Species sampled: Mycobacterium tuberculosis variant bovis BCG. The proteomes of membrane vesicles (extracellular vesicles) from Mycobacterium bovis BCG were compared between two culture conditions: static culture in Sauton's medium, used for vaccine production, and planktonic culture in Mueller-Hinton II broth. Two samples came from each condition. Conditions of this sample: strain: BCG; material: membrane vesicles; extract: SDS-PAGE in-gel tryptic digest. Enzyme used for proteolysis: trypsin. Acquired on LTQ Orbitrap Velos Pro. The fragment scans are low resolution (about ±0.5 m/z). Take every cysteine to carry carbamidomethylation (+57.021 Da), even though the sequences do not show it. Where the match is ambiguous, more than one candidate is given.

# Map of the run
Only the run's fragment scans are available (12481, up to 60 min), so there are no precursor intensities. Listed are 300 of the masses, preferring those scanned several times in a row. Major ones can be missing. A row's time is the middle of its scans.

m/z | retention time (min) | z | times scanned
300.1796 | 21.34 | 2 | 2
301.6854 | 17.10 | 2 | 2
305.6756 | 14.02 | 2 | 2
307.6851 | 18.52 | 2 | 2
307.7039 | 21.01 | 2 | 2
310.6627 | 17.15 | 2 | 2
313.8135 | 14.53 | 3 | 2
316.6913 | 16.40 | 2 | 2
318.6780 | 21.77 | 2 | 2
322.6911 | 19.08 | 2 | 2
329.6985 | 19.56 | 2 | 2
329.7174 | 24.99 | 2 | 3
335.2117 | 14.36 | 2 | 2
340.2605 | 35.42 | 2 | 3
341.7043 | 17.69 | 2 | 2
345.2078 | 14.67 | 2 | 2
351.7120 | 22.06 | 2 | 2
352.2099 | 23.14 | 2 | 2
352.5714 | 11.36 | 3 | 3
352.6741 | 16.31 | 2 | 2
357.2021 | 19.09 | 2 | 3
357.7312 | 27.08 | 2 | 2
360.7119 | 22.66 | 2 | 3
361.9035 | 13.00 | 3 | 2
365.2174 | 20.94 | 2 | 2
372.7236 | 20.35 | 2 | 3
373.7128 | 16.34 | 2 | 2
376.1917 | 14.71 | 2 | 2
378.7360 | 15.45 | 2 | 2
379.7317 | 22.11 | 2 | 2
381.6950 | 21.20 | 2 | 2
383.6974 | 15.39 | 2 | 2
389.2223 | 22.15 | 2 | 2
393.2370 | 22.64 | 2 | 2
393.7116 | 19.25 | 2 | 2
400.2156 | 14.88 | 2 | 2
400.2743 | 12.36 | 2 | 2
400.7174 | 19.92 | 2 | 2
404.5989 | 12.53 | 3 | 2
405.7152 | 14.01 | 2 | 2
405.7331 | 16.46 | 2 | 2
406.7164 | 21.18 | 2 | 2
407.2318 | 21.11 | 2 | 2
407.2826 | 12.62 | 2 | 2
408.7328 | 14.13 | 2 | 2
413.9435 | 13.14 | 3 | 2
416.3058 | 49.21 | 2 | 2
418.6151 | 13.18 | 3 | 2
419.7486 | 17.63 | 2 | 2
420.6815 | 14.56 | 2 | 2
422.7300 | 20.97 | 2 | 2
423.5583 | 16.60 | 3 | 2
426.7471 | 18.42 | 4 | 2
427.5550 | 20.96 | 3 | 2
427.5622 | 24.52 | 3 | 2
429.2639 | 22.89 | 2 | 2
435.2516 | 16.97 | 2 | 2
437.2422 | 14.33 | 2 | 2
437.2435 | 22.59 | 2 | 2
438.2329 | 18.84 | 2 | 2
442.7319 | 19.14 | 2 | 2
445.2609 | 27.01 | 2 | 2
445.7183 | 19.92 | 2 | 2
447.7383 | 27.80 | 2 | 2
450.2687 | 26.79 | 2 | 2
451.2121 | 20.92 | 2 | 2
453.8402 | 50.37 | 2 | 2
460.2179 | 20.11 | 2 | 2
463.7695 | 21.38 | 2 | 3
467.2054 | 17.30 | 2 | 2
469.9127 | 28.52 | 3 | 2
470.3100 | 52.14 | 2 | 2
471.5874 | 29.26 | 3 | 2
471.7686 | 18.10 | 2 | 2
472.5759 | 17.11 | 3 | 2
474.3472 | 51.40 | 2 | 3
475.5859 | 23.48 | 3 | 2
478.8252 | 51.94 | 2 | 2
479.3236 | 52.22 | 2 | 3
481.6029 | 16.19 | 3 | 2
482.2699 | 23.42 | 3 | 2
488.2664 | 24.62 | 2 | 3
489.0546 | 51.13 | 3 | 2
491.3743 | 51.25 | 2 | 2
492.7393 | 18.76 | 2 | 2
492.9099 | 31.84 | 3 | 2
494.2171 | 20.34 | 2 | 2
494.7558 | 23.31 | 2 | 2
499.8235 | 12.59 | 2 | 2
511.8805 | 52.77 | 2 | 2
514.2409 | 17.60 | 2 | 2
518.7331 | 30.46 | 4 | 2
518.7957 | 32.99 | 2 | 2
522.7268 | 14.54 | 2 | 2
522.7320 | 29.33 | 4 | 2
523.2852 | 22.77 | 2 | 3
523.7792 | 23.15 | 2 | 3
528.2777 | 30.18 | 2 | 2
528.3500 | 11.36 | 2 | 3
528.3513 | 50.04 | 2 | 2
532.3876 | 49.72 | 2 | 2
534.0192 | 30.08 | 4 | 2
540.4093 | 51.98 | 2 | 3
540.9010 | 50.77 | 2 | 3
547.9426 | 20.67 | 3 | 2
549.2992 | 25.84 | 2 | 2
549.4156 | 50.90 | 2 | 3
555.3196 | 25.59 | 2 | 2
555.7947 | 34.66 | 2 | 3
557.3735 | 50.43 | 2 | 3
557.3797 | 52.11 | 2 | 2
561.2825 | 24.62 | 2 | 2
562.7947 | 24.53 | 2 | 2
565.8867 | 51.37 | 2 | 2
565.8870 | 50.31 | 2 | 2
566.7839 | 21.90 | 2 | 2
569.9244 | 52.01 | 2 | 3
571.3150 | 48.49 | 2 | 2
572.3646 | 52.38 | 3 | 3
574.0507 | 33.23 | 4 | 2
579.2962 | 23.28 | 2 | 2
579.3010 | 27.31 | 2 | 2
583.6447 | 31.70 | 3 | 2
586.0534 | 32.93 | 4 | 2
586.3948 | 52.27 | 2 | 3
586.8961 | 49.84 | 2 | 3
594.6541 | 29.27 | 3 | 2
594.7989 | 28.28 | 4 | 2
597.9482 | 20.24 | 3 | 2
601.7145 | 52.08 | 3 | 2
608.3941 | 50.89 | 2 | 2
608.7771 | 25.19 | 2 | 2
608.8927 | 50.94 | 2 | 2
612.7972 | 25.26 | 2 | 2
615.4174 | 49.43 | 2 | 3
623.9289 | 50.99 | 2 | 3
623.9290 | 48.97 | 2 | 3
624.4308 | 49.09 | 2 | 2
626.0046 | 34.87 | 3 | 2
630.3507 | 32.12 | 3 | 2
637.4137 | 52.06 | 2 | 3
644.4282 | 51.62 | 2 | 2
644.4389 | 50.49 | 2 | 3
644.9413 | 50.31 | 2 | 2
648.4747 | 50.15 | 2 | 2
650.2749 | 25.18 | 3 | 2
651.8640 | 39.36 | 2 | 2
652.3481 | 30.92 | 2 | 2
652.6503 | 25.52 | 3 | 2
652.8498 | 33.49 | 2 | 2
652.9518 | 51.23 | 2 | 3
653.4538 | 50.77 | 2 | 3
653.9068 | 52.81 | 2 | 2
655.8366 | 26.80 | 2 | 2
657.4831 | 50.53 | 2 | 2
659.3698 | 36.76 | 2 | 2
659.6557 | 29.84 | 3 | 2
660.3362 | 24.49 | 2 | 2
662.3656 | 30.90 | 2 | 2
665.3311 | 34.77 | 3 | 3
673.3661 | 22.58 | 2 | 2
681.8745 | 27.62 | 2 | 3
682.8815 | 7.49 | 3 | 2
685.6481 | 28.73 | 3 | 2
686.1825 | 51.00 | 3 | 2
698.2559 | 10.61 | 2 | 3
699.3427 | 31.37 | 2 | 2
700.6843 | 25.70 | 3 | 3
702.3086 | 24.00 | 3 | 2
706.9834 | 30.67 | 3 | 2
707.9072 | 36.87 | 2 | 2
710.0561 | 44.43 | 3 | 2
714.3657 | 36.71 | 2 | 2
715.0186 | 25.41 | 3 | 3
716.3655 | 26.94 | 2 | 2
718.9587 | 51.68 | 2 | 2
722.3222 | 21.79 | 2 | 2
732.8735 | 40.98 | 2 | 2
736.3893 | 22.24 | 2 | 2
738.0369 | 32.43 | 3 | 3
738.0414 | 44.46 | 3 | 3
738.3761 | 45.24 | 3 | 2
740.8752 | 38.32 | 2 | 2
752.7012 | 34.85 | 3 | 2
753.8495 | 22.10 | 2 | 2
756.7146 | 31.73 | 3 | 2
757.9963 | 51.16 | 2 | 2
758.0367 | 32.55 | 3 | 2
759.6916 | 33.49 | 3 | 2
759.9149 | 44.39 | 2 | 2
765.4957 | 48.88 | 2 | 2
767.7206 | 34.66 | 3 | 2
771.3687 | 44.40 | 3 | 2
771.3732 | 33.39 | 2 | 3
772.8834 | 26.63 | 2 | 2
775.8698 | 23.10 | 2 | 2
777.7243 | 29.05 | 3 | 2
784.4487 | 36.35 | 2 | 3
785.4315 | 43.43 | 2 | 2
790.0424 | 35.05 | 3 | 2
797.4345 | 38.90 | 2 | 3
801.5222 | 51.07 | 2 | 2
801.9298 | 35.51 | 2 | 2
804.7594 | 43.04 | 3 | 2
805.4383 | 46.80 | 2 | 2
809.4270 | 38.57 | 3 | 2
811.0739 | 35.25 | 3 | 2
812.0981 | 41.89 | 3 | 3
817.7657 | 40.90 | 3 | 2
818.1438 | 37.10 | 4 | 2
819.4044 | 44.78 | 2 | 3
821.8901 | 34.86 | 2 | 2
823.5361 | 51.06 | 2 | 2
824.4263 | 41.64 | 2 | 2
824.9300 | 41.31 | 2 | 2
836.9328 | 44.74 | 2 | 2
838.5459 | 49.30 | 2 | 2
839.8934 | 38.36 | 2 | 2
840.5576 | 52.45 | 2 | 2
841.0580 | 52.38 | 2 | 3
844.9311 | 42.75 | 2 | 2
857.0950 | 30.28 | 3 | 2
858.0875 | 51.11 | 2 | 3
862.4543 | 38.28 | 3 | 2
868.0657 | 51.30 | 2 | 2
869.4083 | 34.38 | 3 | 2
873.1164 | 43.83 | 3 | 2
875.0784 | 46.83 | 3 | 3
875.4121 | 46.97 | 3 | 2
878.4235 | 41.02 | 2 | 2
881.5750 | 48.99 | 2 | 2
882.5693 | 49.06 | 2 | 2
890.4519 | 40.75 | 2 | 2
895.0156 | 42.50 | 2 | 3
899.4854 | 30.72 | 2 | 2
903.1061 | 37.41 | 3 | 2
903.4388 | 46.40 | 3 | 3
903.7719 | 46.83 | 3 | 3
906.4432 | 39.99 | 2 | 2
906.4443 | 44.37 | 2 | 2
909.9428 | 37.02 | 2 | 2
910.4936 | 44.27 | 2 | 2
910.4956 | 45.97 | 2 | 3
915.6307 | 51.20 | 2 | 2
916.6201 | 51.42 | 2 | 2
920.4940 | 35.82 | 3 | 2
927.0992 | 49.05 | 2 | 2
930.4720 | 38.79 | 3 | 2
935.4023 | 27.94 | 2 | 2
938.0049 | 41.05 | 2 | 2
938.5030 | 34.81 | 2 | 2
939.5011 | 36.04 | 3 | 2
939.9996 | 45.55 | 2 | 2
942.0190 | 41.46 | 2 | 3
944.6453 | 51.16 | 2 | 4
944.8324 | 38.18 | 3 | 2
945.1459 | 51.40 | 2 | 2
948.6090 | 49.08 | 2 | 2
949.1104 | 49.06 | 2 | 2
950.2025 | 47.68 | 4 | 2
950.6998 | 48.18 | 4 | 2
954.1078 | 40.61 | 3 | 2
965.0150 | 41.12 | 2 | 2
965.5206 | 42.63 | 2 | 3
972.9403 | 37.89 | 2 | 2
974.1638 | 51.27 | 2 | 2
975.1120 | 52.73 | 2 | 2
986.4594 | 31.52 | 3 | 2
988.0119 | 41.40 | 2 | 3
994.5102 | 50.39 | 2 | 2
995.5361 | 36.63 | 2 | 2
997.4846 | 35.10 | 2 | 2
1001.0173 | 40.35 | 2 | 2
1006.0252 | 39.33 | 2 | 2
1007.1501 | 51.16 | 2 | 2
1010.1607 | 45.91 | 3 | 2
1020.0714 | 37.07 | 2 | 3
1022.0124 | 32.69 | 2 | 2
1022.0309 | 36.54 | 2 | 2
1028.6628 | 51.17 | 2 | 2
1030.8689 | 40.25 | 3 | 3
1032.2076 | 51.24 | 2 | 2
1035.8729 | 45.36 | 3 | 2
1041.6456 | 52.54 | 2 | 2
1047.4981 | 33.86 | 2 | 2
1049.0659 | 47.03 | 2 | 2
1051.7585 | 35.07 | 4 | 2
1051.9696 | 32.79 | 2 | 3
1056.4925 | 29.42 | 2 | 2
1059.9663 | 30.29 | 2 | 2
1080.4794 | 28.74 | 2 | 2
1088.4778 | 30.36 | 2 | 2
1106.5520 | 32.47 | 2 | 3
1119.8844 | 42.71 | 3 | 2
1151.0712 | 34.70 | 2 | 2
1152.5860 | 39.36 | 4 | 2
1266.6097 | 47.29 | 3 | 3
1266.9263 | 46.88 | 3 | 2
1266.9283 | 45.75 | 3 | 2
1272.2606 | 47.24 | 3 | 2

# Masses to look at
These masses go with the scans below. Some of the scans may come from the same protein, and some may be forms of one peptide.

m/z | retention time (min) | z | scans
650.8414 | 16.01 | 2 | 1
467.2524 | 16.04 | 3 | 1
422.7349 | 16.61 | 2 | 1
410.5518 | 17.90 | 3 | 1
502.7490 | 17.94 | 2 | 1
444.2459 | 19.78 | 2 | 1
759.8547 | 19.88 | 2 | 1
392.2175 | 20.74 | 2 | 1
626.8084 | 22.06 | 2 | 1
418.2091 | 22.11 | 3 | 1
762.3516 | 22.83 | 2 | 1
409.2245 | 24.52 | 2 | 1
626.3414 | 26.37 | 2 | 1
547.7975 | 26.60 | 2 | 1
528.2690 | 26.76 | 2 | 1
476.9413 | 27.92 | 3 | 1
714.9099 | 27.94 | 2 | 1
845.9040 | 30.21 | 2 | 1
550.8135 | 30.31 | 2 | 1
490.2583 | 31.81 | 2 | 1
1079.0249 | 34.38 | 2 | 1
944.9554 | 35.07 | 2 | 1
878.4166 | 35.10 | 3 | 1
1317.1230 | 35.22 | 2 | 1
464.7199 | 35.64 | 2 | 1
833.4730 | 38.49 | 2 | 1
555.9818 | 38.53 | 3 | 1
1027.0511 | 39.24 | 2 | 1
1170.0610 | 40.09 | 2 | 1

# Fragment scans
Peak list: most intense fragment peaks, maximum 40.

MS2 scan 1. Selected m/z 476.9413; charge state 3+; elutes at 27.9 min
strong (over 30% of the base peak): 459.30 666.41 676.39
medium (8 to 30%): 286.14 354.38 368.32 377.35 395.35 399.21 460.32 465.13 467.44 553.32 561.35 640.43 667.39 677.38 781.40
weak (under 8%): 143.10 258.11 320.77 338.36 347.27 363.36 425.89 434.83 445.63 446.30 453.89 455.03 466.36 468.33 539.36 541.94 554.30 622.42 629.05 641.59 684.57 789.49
Sequence: ATRPLTIDDVVTK, 0.99
Fragment assignments: y6 676.39 | b6 640.43 | b7-H2O++ 368.32 | b7++ 377.35 | y7++ 395.35 | y6 13C 677.38 | y5 561.35 | y7 789.49 | b6++ 320.77 | y11++ 629.05 | b8++ 434.83 | b6 13C 641.59 | b6-H2O 622.42 | b5 539.36 | y3 347.27 | y4 446.30

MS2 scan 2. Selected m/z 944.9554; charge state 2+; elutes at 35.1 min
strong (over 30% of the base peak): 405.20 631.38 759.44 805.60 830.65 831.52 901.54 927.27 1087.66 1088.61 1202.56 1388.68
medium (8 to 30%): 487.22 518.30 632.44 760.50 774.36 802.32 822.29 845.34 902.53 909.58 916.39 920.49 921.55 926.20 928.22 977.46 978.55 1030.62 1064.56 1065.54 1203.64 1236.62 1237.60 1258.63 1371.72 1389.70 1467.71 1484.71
Sequence: LNSGEWDGEAAQLLTER, 0.99
Fragment assignments: y7 830.65 | y8 901.54 | y10 1087.66 | y11 1202.56 | y12 1388.68 | y6 759.44 | y5 631.38 | y3 405.20 | y10 13C 1088.61 | y4 518.30 | y11 13C 1203.64 | y12 13C 1389.70 | b7 802.32 | y8 13C 902.53 | b12 1258.63 | b14 1484.71 | a7 774.36 | y6 13C 760.50 | y9 1030.62 | b13 1371.72 | y5 13C 632.44 | b14-NH3 1467.71

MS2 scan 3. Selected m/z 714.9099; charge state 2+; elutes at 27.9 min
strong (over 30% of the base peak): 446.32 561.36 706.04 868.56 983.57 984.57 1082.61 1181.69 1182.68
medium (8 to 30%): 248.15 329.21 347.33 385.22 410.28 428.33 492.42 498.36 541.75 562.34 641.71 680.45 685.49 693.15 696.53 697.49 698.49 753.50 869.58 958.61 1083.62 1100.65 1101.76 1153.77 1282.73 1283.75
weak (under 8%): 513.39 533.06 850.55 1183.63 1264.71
The same neutral mass as scan 1, in a different charge state and at about the same time. The peaks in common include scan 1's y3, y4 and y5.
Sequence: ATRPLTIDDVVTK, 0.99
Fragment assignments: b9 983.57 | b11 1181.69 | b8 868.56 | b10 1082.61 | b11 13C 1182.68 | b9 13C 984.57 | y5 561.36 | y4 446.32 | prec-H2O++ 706.04 | y10 1100.65 | y2 248.15 | b8 13C 869.58 | b10++ or y10-H2O++ 541.75 | b12 1282.73 | b3 329.21 | y3 347.33 | b9++ 492.42 | y10 13C 1101.76 | b12 13C 1283.75 | y5 13C 562.34 | b7 753.50 | y4-H2O 428.33 | b12-H2O 1264.71 | b10-H2O++ 533.06 | b8-H2O 850.55

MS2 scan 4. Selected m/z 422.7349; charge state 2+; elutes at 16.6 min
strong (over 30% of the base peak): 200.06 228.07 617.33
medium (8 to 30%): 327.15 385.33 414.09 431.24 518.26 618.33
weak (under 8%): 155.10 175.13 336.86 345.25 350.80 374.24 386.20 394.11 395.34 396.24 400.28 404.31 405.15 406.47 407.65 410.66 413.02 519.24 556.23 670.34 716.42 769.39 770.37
Sequence: unidentified

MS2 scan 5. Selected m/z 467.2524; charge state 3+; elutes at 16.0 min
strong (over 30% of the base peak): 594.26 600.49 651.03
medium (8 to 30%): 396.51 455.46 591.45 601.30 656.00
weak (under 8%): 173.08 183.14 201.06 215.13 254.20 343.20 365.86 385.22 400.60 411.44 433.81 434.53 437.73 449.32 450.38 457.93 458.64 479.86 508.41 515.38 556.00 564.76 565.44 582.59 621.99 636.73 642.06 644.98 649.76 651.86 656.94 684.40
Sequence: VTAVAHHAIDHTK, 0.99
Fragment assignments: y11++ 600.49 | y12++ 651.03 | y11-H2O++ 591.45 | y9++ 515.38 | b2 201.06 | y10++ 564.76 | a2 173.08 | b3-H2O 254.20 | b10++ 508.41 | y7++ 411.44

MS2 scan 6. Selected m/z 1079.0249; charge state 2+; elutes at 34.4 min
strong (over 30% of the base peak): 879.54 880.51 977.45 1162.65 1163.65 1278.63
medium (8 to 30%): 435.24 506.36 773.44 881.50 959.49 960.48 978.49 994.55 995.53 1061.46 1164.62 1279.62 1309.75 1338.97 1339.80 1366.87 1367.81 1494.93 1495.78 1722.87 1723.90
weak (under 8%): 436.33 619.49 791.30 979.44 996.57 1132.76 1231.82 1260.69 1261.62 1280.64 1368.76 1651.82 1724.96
Sequence: FGTGTAQQGFPADPYLAPYR, 0.99
Fragment assignments: y10 1162.65 | y7 879.54 | y7 13C 880.51 | b13 1278.63 | y12 1366.87 | b13 13C 1279.62 | b10 995.53 | y3 435.24 | y12 13C 1367.81 | y13 1494.93 | y8 994.55 | y4 506.36 | b8-H2O 773.44 | y11 1309.75 | y13 13C 1495.78 | b17 1722.87 | b17 13C 1723.90 | b13-H2O 1260.69 | b16 1651.82 | y5 619.49 | b8 791.30

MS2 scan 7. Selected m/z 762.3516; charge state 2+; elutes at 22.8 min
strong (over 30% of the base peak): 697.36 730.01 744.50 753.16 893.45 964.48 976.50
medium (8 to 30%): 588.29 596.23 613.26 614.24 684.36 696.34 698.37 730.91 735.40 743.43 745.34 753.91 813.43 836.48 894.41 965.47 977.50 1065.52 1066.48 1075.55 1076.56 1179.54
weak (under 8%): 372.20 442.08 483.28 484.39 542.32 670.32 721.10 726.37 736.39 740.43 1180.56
Sequence: TN[Deamidated]GANTAGTFSEGPAK, 0.90 or TNGAN[Deamidated]TAGTFSEGPAK, 0.05
The site of the modification is ambiguous.
Fragment assignments under the best match: y9 893.45 | y10 964.48 | prec-H2O++ 753.16 | y9 13C 894.41 | y11 1065.52 | y7 735.40 | y10 13C 965.47 | b7-H2O 613.26 | y12 1179.54 | y6 588.29 | y8 836.48 | y11 13C 1066.48 | y4 372.20 | y7 13C 736.39 | y12 13C 1180.56 | b6-H2O 542.32 | b8-H2O 670.32 | b5-NH3 442.08 | y5-H2O 483.28

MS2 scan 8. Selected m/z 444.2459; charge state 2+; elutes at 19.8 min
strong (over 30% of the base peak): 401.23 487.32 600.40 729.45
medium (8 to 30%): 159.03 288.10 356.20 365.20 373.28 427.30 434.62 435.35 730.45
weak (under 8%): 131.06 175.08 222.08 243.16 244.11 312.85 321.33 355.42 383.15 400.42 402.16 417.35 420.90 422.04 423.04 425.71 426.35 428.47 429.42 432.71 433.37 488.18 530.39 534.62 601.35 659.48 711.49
Sequence: SAEIPATAK, 0.99
Fragment assignments: y7 729.45 | y5 487.32 | y6 600.40 | b4 401.23 | b2 159.03 | b3 288.10 | prec-H2O++ 435.35 | y7-H2O++ 356.20 | y7++ 365.20 | y4-NH3 or a4 373.28 | y7 13C 730.45 | y5 13C 488.18 | a2 131.06 | y6 13C 601.35 | y7-H2O 711.49 | b4 13C 402.16 | b4-H2O 383.15

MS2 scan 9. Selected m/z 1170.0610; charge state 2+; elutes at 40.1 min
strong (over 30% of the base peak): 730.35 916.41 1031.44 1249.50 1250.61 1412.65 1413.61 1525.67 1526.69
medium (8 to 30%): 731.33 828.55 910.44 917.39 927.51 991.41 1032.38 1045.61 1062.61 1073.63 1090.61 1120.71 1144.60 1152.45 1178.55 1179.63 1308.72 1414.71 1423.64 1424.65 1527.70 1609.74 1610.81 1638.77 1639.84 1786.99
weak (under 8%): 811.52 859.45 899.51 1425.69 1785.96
Sequence: VPNDQFLLYAFDGEPTDLER, 0.99
Fragment assignments: y12 1412.65 | y11 1249.50 | y8 916.41 | y6 730.35 | y12 13C 1413.61 | y11 13C 1250.61 | y13 1525.67 | y9 1031.44 | y13 13C 1526.69 | b12 1423.64 | y8 13C 917.39 | y14 13C 1639.84 | b8 927.51 | y19++ 1120.71 | y14 1638.77 | b9 1090.61 | b14 1609.74 | b12 13C 1424.65 | b14 13C 1610.81 | y9 13C 1032.38 | b11 1308.72 | y10 1178.55 | a9 1062.61 | y6 13C 731.33 | b8-NH3 910.44 | y15 13C 1786.99 | b9-NH3 1073.63 | b10-NH3 1144.60 | y10 13C 1179.63 | y7 859.45 | a8 899.51 | y15 1785.96

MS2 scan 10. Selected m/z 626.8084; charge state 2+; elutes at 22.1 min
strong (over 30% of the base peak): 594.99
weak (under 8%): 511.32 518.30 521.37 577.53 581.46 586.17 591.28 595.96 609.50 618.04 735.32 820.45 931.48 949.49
Sequence: M[Oxidation]RETSNPVFR, 0.90
Fragment assignments: prec-H2O++ 618.04 | y4 518.30 | b6 735.32

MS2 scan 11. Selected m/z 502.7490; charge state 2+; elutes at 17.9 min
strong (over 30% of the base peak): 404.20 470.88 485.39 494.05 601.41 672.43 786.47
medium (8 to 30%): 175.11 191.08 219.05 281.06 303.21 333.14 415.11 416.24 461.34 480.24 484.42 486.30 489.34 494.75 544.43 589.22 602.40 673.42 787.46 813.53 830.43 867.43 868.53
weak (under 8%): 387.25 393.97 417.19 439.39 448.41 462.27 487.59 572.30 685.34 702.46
Sequence: M[Oxidation]ANAGQLQR, 0.99
Fragment assignments: prec-H2O++ 494.05 | y5 601.41 | y7 786.47 | y6 672.43 | b4 404.20 | y3 416.24 | b2 219.05 | y2 303.21 | y5 13C 602.40 | y1 175.11 | b3 333.14 | y7 13C 787.46 | y4 544.43 | y6 13C 673.42 | a2 191.08 | b6 589.22 | b5 461.34 | b8 830.43 | b7 702.46 | b6-NH3 572.30 | b7-NH3 685.34 | b4-NH3 387.25 | y3 13C 417.19 | y7++ 393.97

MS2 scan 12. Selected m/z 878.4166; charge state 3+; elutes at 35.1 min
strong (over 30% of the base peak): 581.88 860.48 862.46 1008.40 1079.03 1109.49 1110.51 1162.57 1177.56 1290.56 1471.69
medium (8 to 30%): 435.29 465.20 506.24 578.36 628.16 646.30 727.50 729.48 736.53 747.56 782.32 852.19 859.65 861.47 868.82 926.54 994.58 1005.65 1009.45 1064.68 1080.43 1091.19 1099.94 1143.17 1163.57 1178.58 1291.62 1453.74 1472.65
Relative to scan 6, the neutral mass is about 476.19 Da heavier. Shared peaks include that scan's y3, y4, y8 and y10. Moved by the same mass: scan 6's b10 to 1471.69 (b15 here).
Sequence: GGYAQFGTGTAQQGFPADPYLAPYR, 0.90
Fragment assignments: y10 1162.57 | y7-NH3 862.46 | b20++ 1008.40 | y10++ 581.88 | y20++ 1079.03 | b15 1471.69 | b22++ 1099.94 | y17++ or b19++ 926.54 | b21++ 1064.68 | y3 435.29 | y8 994.58 | y10 13C 1163.57 | b15-H2O++ 727.50 | b15-H2O 1453.74 | b15++ 736.53 | b15 13C 1472.65 | b22-H2O++ 1091.19 | b8 or y6 782.32 | y19++ 1005.65 | y21++ 1143.17 | y4 506.24

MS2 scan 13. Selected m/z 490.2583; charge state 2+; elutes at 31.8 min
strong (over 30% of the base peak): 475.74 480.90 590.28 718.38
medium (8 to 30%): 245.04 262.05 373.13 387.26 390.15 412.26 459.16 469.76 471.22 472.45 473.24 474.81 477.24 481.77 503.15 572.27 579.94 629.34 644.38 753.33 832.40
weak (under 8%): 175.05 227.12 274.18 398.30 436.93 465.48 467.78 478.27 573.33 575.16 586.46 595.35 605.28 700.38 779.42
Sequence: LLSYLQNE, 0.99
Fragment assignments: prec-H2O++ 480.90 | b6 718.38 | b5 590.28 | y2 262.05 | y3 390.15 | y4 503.15 | b4-H2O 459.16 | b4 477.24 | y2-NH3 245.04 | y6 753.33 | y3-NH3 373.13 | b7 832.40 | b5-H2O 572.27 | b2 227.12 | b4 13C 478.27 | b6-H2O 700.38

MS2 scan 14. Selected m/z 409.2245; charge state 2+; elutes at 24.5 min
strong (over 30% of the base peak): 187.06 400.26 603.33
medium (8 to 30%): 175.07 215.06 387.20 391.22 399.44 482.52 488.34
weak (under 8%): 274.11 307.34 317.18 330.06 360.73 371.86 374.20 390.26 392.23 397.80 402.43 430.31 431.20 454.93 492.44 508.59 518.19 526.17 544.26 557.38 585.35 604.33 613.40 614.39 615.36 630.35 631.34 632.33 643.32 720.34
Sequence: DVDTIVR, 0.99
Fragment assignments: y5 603.33 | prec-H2O++ 400.26 | a2 187.06 | b2 215.06 | y4 488.34 | y3 387.20 | y1 175.07 | y2 274.11 | b3 330.06 | b4 431.20 | y5-H2O 585.35 | b5-H2O 526.17 | a6 615.36 | b6 643.32 | b5 544.26 | y5 13C 604.33

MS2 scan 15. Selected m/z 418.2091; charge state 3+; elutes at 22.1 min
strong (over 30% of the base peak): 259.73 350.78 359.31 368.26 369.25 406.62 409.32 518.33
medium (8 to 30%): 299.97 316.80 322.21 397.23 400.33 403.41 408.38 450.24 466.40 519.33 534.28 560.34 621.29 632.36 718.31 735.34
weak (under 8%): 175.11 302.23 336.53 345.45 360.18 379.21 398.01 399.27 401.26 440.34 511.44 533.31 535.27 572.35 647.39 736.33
Sequence: M[Oxidation]RETSNPVFR, 0.85
Fragment assignments: y4 518.33 | y4++ 259.73 | b6-H2O++ 359.31 | b6++ 368.26 | b6 735.34 | y5++ 316.80 | y4 13C 519.33 | y2 322.21 | b4 534.28 | b5 621.29 | b6-NH3 718.31 | b8++ or y8-H2O++ 466.40 | y5 632.36 | y1 175.11 | b6 13C 736.33 | b5-H2O++ 302.23 | b4 13C 535.27

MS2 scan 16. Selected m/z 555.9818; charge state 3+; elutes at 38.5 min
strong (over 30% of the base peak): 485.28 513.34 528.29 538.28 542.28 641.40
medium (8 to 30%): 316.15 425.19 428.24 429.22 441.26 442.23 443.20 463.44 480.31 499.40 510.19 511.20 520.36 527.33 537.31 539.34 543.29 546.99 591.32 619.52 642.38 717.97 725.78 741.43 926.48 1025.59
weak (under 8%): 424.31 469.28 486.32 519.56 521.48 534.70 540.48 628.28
Sequence: TDVLGAALANVVGGPVGR, 0.99
Fragment assignments: y6 542.28 | y7 641.40 | b11++ 513.34 | y5 485.28 | b11 1025.59 | y6 13C 543.29 | b10 926.48 | y14++ 619.52 | y4 428.24 | b8 741.43 | y10++ 463.44 | y7 13C 642.38 | y16++ 725.78 | b16++ 717.97 | b13++ or y13++ 591.32 | b3 316.15 | b7 628.28

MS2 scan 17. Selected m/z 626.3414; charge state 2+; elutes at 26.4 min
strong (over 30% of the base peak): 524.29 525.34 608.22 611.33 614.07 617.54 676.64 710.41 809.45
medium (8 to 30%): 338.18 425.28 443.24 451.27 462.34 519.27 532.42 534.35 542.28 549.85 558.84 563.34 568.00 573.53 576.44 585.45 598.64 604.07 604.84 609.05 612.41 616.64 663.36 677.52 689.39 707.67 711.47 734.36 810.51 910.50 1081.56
Sequence: VAGNTVVSSVYR, 0.99
Fragment assignments: prec-H2O++ 617.54 | y6 710.41 | y5 611.33 | y7 809.45 | y4 524.29 | y6 13C 711.47 | y10 1081.56 | y8 910.50 | b6 542.28 | y5 13C 612.41 | y7 13C 810.51 | b5 443.24 | b5-H2O 425.28 | y2 338.18

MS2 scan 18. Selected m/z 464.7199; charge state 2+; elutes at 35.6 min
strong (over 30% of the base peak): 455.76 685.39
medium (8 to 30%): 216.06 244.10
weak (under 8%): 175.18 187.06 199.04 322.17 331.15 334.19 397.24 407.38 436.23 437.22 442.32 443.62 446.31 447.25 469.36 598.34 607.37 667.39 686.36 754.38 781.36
Sequence: GWSEFFR, 0.98
Fragment assignments: prec-H2O++ 455.76 | y5 685.39 | b2 244.10 | a2 216.06 | y4 598.34 | b4-H2O 442.32 | y5-H2O 667.39 | y5-H2O++ 334.19 | y5 13C 686.36 | b3 331.15 | y2 322.17 | b5 607.37 | y1 175.18 | b6 754.38 | y3 469.36

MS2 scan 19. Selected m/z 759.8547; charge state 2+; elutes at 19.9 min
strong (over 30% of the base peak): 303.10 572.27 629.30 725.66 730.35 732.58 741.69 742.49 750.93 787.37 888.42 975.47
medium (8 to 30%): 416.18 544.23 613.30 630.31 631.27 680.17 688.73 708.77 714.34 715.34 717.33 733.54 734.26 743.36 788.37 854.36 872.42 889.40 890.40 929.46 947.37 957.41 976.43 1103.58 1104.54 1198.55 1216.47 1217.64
Sequence: AACLQSTGTGPGDQR, 0.99
Fragment assignments: y6 629.30 | y10 975.47 | y8 787.37 | y5 572.27 | prec-H2O++ 750.93 | y9 888.42 | b3 or y2 303.10 | y7 730.35 | y11 1103.58 | y13++ 688.73 | y10 13C 976.43 | b9 890.40 | b13 or y12 1216.47 | b5 544.23 | y8 13C 788.37 | b9-H2O 872.42 | y6 13C 630.31 | b10-H2O 929.46 | b6 631.27 | y9 13C 889.40 | b4 416.18 | b7-NH3 715.34 | b6-H2O 613.30 | y10-H2O 957.41 | b10 947.37 | y11 13C 1104.54 | b13-H2O or y12-H2O 1198.55 | b7-H2O 714.34

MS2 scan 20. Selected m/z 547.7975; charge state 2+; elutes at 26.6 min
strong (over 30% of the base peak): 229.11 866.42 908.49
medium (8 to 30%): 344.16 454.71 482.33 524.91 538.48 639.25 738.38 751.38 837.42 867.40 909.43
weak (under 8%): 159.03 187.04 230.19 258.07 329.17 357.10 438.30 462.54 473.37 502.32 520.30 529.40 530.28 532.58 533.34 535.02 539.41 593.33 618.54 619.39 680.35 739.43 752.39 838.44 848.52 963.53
Sequence: SVAVVHSADPI, 0.99
Fragment assignments: b9 866.42 | y2 229.11 | y9 908.49 | b9 13C 867.40 | y7 738.38 | b8 751.38 | y3 344.16 | y9 13C 909.43 | y9++ 454.71 | b10++ 482.33 | prec-H2O++ 538.48 | y8 837.42 | y6 639.25 | b4 357.10 | b2 187.04 | b3 258.07 | y7 13C 739.43 | a2 159.03 | b9-H2O 848.52 | b7 680.35 | b8 13C 752.39 | y5 502.32 | b6 593.33 | a4 329.17 | b10 963.53 | b5-H2O 438.30

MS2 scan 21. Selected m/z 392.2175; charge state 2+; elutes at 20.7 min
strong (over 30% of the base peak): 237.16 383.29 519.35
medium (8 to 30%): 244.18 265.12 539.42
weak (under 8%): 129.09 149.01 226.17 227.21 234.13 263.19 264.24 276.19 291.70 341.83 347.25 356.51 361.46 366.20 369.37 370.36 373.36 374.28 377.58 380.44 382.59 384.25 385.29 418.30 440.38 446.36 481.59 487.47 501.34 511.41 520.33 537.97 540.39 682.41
Sequence: TYTALSK, 0.99
Fragment assignments: y5 519.35 | prec-H2O++ 383.29 | a2 237.16 | b2 265.12 | y5 13C 520.33 | y4 418.30 | y6 682.41

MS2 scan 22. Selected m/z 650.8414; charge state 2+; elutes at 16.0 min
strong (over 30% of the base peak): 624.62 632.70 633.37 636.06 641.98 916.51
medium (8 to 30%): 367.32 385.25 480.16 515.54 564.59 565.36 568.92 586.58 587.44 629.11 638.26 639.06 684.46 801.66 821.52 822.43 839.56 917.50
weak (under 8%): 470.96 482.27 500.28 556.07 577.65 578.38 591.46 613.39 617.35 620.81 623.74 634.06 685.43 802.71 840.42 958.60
Sequence: TAVAHHAIDHTK, 0.99
Fragment assignments: prec-H2O++ 641.98 | b9 916.51 | y3 385.25 | y7 821.52 | y8++ or b5 480.16 | y6 684.46 | b9 13C 917.50 | y3-H2O 367.32 | y7 13C 822.43 | b8 801.66 | y9++ 515.54 | y8 958.60 | b6 617.35 | y6 13C 685.43 | y5 613.39 | y4 500.28 | y4-H2O 482.27 | y11-H2O++ 591.46 | y8-H2O++ 470.96

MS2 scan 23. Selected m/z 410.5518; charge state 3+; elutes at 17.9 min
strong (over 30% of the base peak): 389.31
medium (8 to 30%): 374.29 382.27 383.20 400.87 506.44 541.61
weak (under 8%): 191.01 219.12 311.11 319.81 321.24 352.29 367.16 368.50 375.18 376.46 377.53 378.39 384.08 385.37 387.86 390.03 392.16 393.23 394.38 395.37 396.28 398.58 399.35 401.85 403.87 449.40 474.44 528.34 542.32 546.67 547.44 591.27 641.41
Relative to scan 11, the neutral mass is about 225.15 Da heavier. Recurring here: scan 11's b2. Shifted by that mass, divided by the ion's charge: scan 11's y2 to 528.34 (y4 here), y3 to 641.41 (y5 here), y7++ to 506.44 (y9++ here).
Sequence: M[Oxidation]ANAGQLQRPK, 0.99
Fragment assignments: y9++ 506.44 | y10++ 541.61 | y3-NH3 383.20 | y3-H2O 382.27 | y8++ 449.40 | y5++ 321.24 | y6++ 385.37 | y4 528.34 | y3-NH3 13C 384.08 | b2 219.12 | y5 641.41

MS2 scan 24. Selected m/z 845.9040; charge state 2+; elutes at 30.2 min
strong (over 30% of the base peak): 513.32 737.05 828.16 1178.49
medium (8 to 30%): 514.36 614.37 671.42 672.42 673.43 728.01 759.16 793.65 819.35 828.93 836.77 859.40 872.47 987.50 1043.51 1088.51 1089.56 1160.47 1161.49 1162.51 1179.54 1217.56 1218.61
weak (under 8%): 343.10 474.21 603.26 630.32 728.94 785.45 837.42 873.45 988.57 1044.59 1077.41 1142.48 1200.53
Sequence: SSWIETDSNGTPQLR, 0.99
Fragment assignments: y4 513.32 | b11 1178.49 | b11-NH3 1161.49 | b11 13C 1179.54 | y10 1088.51 | b11-H2O 1160.47 | y11 1217.56 | b7 819.35 | prec-H2O++ 836.77 | y6 671.42 | y4 13C 514.36 | y5 614.37 | y11 13C 1218.61 | y13++ 759.16 | y9 987.50 | y8 872.47 | y6 13C 672.42 | b11-NH3 13C 1162.51 | b5 603.26 | y7 785.45 | b10 1077.41 | y11-NH3 1200.53 | y9 13C 988.57 | y8 13C 873.45 | b4 474.21 | b3-H2O 343.10

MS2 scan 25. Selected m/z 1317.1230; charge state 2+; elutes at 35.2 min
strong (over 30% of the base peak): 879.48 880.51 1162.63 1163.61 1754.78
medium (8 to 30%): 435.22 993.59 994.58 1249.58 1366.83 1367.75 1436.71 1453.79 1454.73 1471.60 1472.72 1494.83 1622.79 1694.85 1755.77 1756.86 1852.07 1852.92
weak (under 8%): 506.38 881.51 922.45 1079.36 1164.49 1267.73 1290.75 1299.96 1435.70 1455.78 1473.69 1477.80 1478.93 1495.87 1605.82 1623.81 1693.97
The same neutral mass as scan 12, in a different charge state and at about the same time. Recurring here: scan 12's b15, y3, y4, y10 and y20++.
Sequence: GGYAQFGTGTAQQGFPADPYLAPYR, 0.90
Fragment assignments: y10 1162.63 | y7 879.48 | y10 13C 1163.61 | y7 13C 880.51 | b18 1754.78 | b18 13C 1755.77 | b15 1471.60 | b15-H2O 1453.79 | y12 1366.83 | y14 or b17-NH3 1622.79 | b15 13C 1472.72 | y12 13C 1367.75 | y8 or b11-NH3 994.58 | y13 1494.83 | y3 435.22 | y17 or b19 1852.07 | y15 13C 1694.85 | b13-H2O 1249.58 | b11-H2O 993.59 | y4 506.38 | y15 1693.97 | y14-NH3 1605.82 | y13 13C 1495.87 | y20++ 1079.36 | y13-NH3 13C 1478.93 | b10-H2O 922.45 | b13 1267.73 | y13-NH3 1477.80

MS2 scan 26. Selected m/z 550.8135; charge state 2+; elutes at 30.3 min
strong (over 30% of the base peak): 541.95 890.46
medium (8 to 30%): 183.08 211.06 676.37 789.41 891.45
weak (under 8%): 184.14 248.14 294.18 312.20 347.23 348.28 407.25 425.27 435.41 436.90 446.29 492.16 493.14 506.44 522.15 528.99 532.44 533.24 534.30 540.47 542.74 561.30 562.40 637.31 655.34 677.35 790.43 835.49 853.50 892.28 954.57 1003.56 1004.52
Relative to scan 1, the neutral mass is about 328.19 Da lighter. The peaks in common include scan 1's y3, y4, y5, y6 and y7. Shifted by that mass: scan 1's b5 to 211.06 (b2 here), b6 to 312.20 (b3 here).
Sequence: PLTIDDVVTK, 0.99
Fragment assignments: prec-H2O++ 541.95 | y8 890.46 | y8 13C 891.45 | y7 789.41 | y6 676.37 | a2 183.08 | b2 211.06 | b3 312.20 | b5 540.47 | y4 446.29 | y9 1003.56 | y7 13C 790.43 | y5 561.30 | b6 655.34 | y6 13C 677.35 | y2 248.14 | b4-H2O 407.25 | y9 13C 1004.52 | y5 13C 562.40 | y3 347.23 | b3-H2O 294.18 | b8 853.50 | b6-H2O 637.31 | b4 425.27 | b8-H2O 835.49

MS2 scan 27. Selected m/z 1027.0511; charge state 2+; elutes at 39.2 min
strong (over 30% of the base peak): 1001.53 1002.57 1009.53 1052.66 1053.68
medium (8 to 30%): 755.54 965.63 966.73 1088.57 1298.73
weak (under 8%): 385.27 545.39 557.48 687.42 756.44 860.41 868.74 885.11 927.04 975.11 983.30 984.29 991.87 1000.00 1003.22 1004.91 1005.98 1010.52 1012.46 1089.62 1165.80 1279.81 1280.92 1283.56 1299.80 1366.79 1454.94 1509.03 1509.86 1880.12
Sequence: [Acetyl]-TGALSQSSNISPLPLAADLR, 0.99
Fragment assignments: y10 1052.66 | b10 1001.53 | y10 13C 1053.68 | b10 13C 1002.57 | y9 965.63 | y7 755.54 | b11 1088.57 | y9 13C 966.73 | b13 1298.73 | b11 13C 1089.62 | y5 545.39 | y18++ 927.04 | b15 1509.03 | b13 13C 1299.80 | y11 1165.80 | b7 687.42 | y12 1279.81 | a9 860.41 | y8 868.74 | y13 1366.79 | b15 13C 1509.86

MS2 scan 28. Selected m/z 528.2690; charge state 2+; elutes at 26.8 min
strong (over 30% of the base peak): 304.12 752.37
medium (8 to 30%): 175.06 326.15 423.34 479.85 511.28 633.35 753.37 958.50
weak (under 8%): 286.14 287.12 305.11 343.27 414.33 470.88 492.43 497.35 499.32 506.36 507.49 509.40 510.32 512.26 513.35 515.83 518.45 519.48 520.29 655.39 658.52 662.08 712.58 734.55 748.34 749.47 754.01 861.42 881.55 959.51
Sequence: PPLDITDER, 0.99
Fragment assignments: b7 752.37 | y2 304.12 | b7 13C 753.37 | y8++ 479.85 | b4 423.34 | y8 958.50 | y1 175.06 | y5 633.35 | y6 748.34 | y7 861.42 | y2-NH3 287.12 | y2-H2O 286.14 | y8 13C 959.51 | b8 881.55 | y6 13C 749.47

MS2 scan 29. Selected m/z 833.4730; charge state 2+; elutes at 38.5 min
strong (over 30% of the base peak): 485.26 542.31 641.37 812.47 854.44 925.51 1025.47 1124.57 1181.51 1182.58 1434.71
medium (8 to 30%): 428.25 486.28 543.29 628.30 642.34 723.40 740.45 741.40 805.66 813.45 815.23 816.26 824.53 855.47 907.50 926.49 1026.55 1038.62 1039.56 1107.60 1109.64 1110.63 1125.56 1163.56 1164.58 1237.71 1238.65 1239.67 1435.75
The same neutral mass as scan 16, at another charge and at about the same time. Recurring here: scan 16's b7, b8, b10, b11, y4, y5, y6 and y7.
Sequence: TDVLGAALANVVGGPVGR, 0.99
Fragment assignments: y6 542.31 | y5 485.26 | b13 1181.51 | b12 1124.57 | y7 641.37 | y9 854.44 | y10 925.51 | b16 1434.71 | b11 1025.47 | b13 13C 1182.58 | b9 812.47 | b12 13C 1125.56 | y11 1038.62 | b10 926.49 | b8 741.40 | b16 13C 1435.75 | b14 1238.65 | b11 13C 1026.55 | y6 13C 543.29 | y12 1109.64 | b13-NH3 1164.58 | y4 428.25 | b5 486.28 | y9 13C 855.47 | b7 628.30 | b12-NH3 1107.60 | b13-H2O or y13-NH3 1163.56 | y8 740.45 | b14 13C 1239.67 | y7 13C 642.34 | y14 1237.71 | y11 13C 1039.56 | prec-H2O++ 824.53 | b9 13C 813.45 | y12 13C 1110.63 | b8-H2O or y8-NH3 723.40 | y10-H2O 907.50

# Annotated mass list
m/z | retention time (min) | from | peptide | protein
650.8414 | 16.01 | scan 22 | TAVAHHAIDHTK | ansP2
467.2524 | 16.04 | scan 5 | VTAVAHHAIDHTK | ansP2
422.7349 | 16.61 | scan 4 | unknown | -
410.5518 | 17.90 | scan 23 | M[Oxidation]ANAGQLQRPK | ansP2
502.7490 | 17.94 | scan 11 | M[Oxidation]ANAGQLQR | ansP2
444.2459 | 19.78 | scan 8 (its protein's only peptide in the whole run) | SAEIPATAK | Transmembrane protein (A0A654ZM03) (rests on one peptide)
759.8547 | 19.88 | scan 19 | AACLQSTGTGPGDQR | Transmembrane protein (A0A655IPR6)
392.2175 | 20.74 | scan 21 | TYTALSK | Transmembrane protein (A0A655IPR6)
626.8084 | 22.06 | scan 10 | M[Oxidation]RETSNPVFR | Transmembrane protein (A0A2I7W5G2)
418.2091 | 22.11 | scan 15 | M[Oxidation]RETSNPVFR | Transmembrane protein (A0A2I7W5G2)
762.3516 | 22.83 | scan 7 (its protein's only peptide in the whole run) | TN[Deamidated]GANTAGTFSEGPAK (site uncertain) | Rv2203 (rests on one peptide)
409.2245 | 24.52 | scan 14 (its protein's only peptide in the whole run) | DVDTIVR | Rv2203 (rests on one peptide)
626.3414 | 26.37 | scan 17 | VAGNTVVSSVYR | DUF1298 domain-containing protein (A0ABD7H780)
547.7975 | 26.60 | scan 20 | SVAVVHSADPI | ansP2
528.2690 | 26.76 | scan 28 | PPLDITDER | ansP2
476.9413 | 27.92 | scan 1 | ATRPLTIDDVVTK | Transmembrane protein (A0A2I7W5G2)
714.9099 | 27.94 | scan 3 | ATRPLTIDDVVTK | Transmembrane protein (A0A2I7W5G2)
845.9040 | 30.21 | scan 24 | SSWIETDSNGTPQLR | Transmembrane protein (A0A655IPR6)
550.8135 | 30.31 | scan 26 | PLTIDDVVTK | Transmembrane protein (A0A2I7W5G2)
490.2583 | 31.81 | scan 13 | LLSYLQNE | Transmembrane protein (A0A2I7W5G2)
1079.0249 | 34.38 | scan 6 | FGTGTAQQGFPADPYLAPYR | Transmembrane protein (A0A2I7W5G2)
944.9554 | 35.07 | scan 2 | LNSGEWDGEAAQLLTER | Acyl-CoA dehydrogenase FadE35 (A0AB33SWB2)
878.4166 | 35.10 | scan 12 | GGYAQFGTGTAQQGFPADPYLAPYR | Transmembrane protein (A0A2I7W5G2)
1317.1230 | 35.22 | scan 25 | GGYAQFGTGTAQQGFPADPYLAPYR | Transmembrane protein (A0A2I7W5G2)
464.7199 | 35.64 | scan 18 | GWSEFFR | Transmembrane protein (A0A655IPR6)
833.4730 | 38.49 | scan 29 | TDVLGAALANVVGGPVGR | Transmembrane protein (A0A655IPR6)
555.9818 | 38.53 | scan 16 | TDVLGAALANVVGGPVGR | Transmembrane protein (A0A655IPR6)
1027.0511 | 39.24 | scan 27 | [Acetyl]-TGALSQSSNISPLPLAADLR | Transmembrane protein (A0A655IPR6)
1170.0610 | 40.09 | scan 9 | VPNDQFLLYAFDGEPTDLER | DUF1298 domain-containing protein (A0ABD7H780)

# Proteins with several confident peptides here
- Scans 1, 3, 6, 10, 12, 13, 15, 25 and 26: 6 peptides of Transmembrane protein (CAB90_01221, A0A2I7W5G2). These scans cover residues 1-10, 17-41, 45-57 and 271-278 of its 278 residues.
- Scans 5, 11, 20, 22, 23 and 28: 6 peptides of L-asparagine permease 2 (ansP2, P9WQM7). These scans cover residues 2-10, 398-408 and 464-487 of its 487 residues.
- Scans 7 and 14: 2 peptides of Uncharacterized protein Rv2203 (Rv2203, P9WLI7). These scans cover residues 99-114 and 128-134 of its 230 residues.
- Scans 9 and 17: 2 peptides of DUF1298 domain-containing protein (DSJ38_15290, A0ABD7H780). These scans cover residues 20-39 and 339-350 of its 414 residues.
- Scans 16, 18, 19, 21, 24, 27 and 29: 6 peptides of Transmembrane protein (ERS007741_01433, A0A655IPR6). These scans cover residues 2-21, 32-49, 81-95, 131-145, 174-180 and 322-328 of its 567 residues.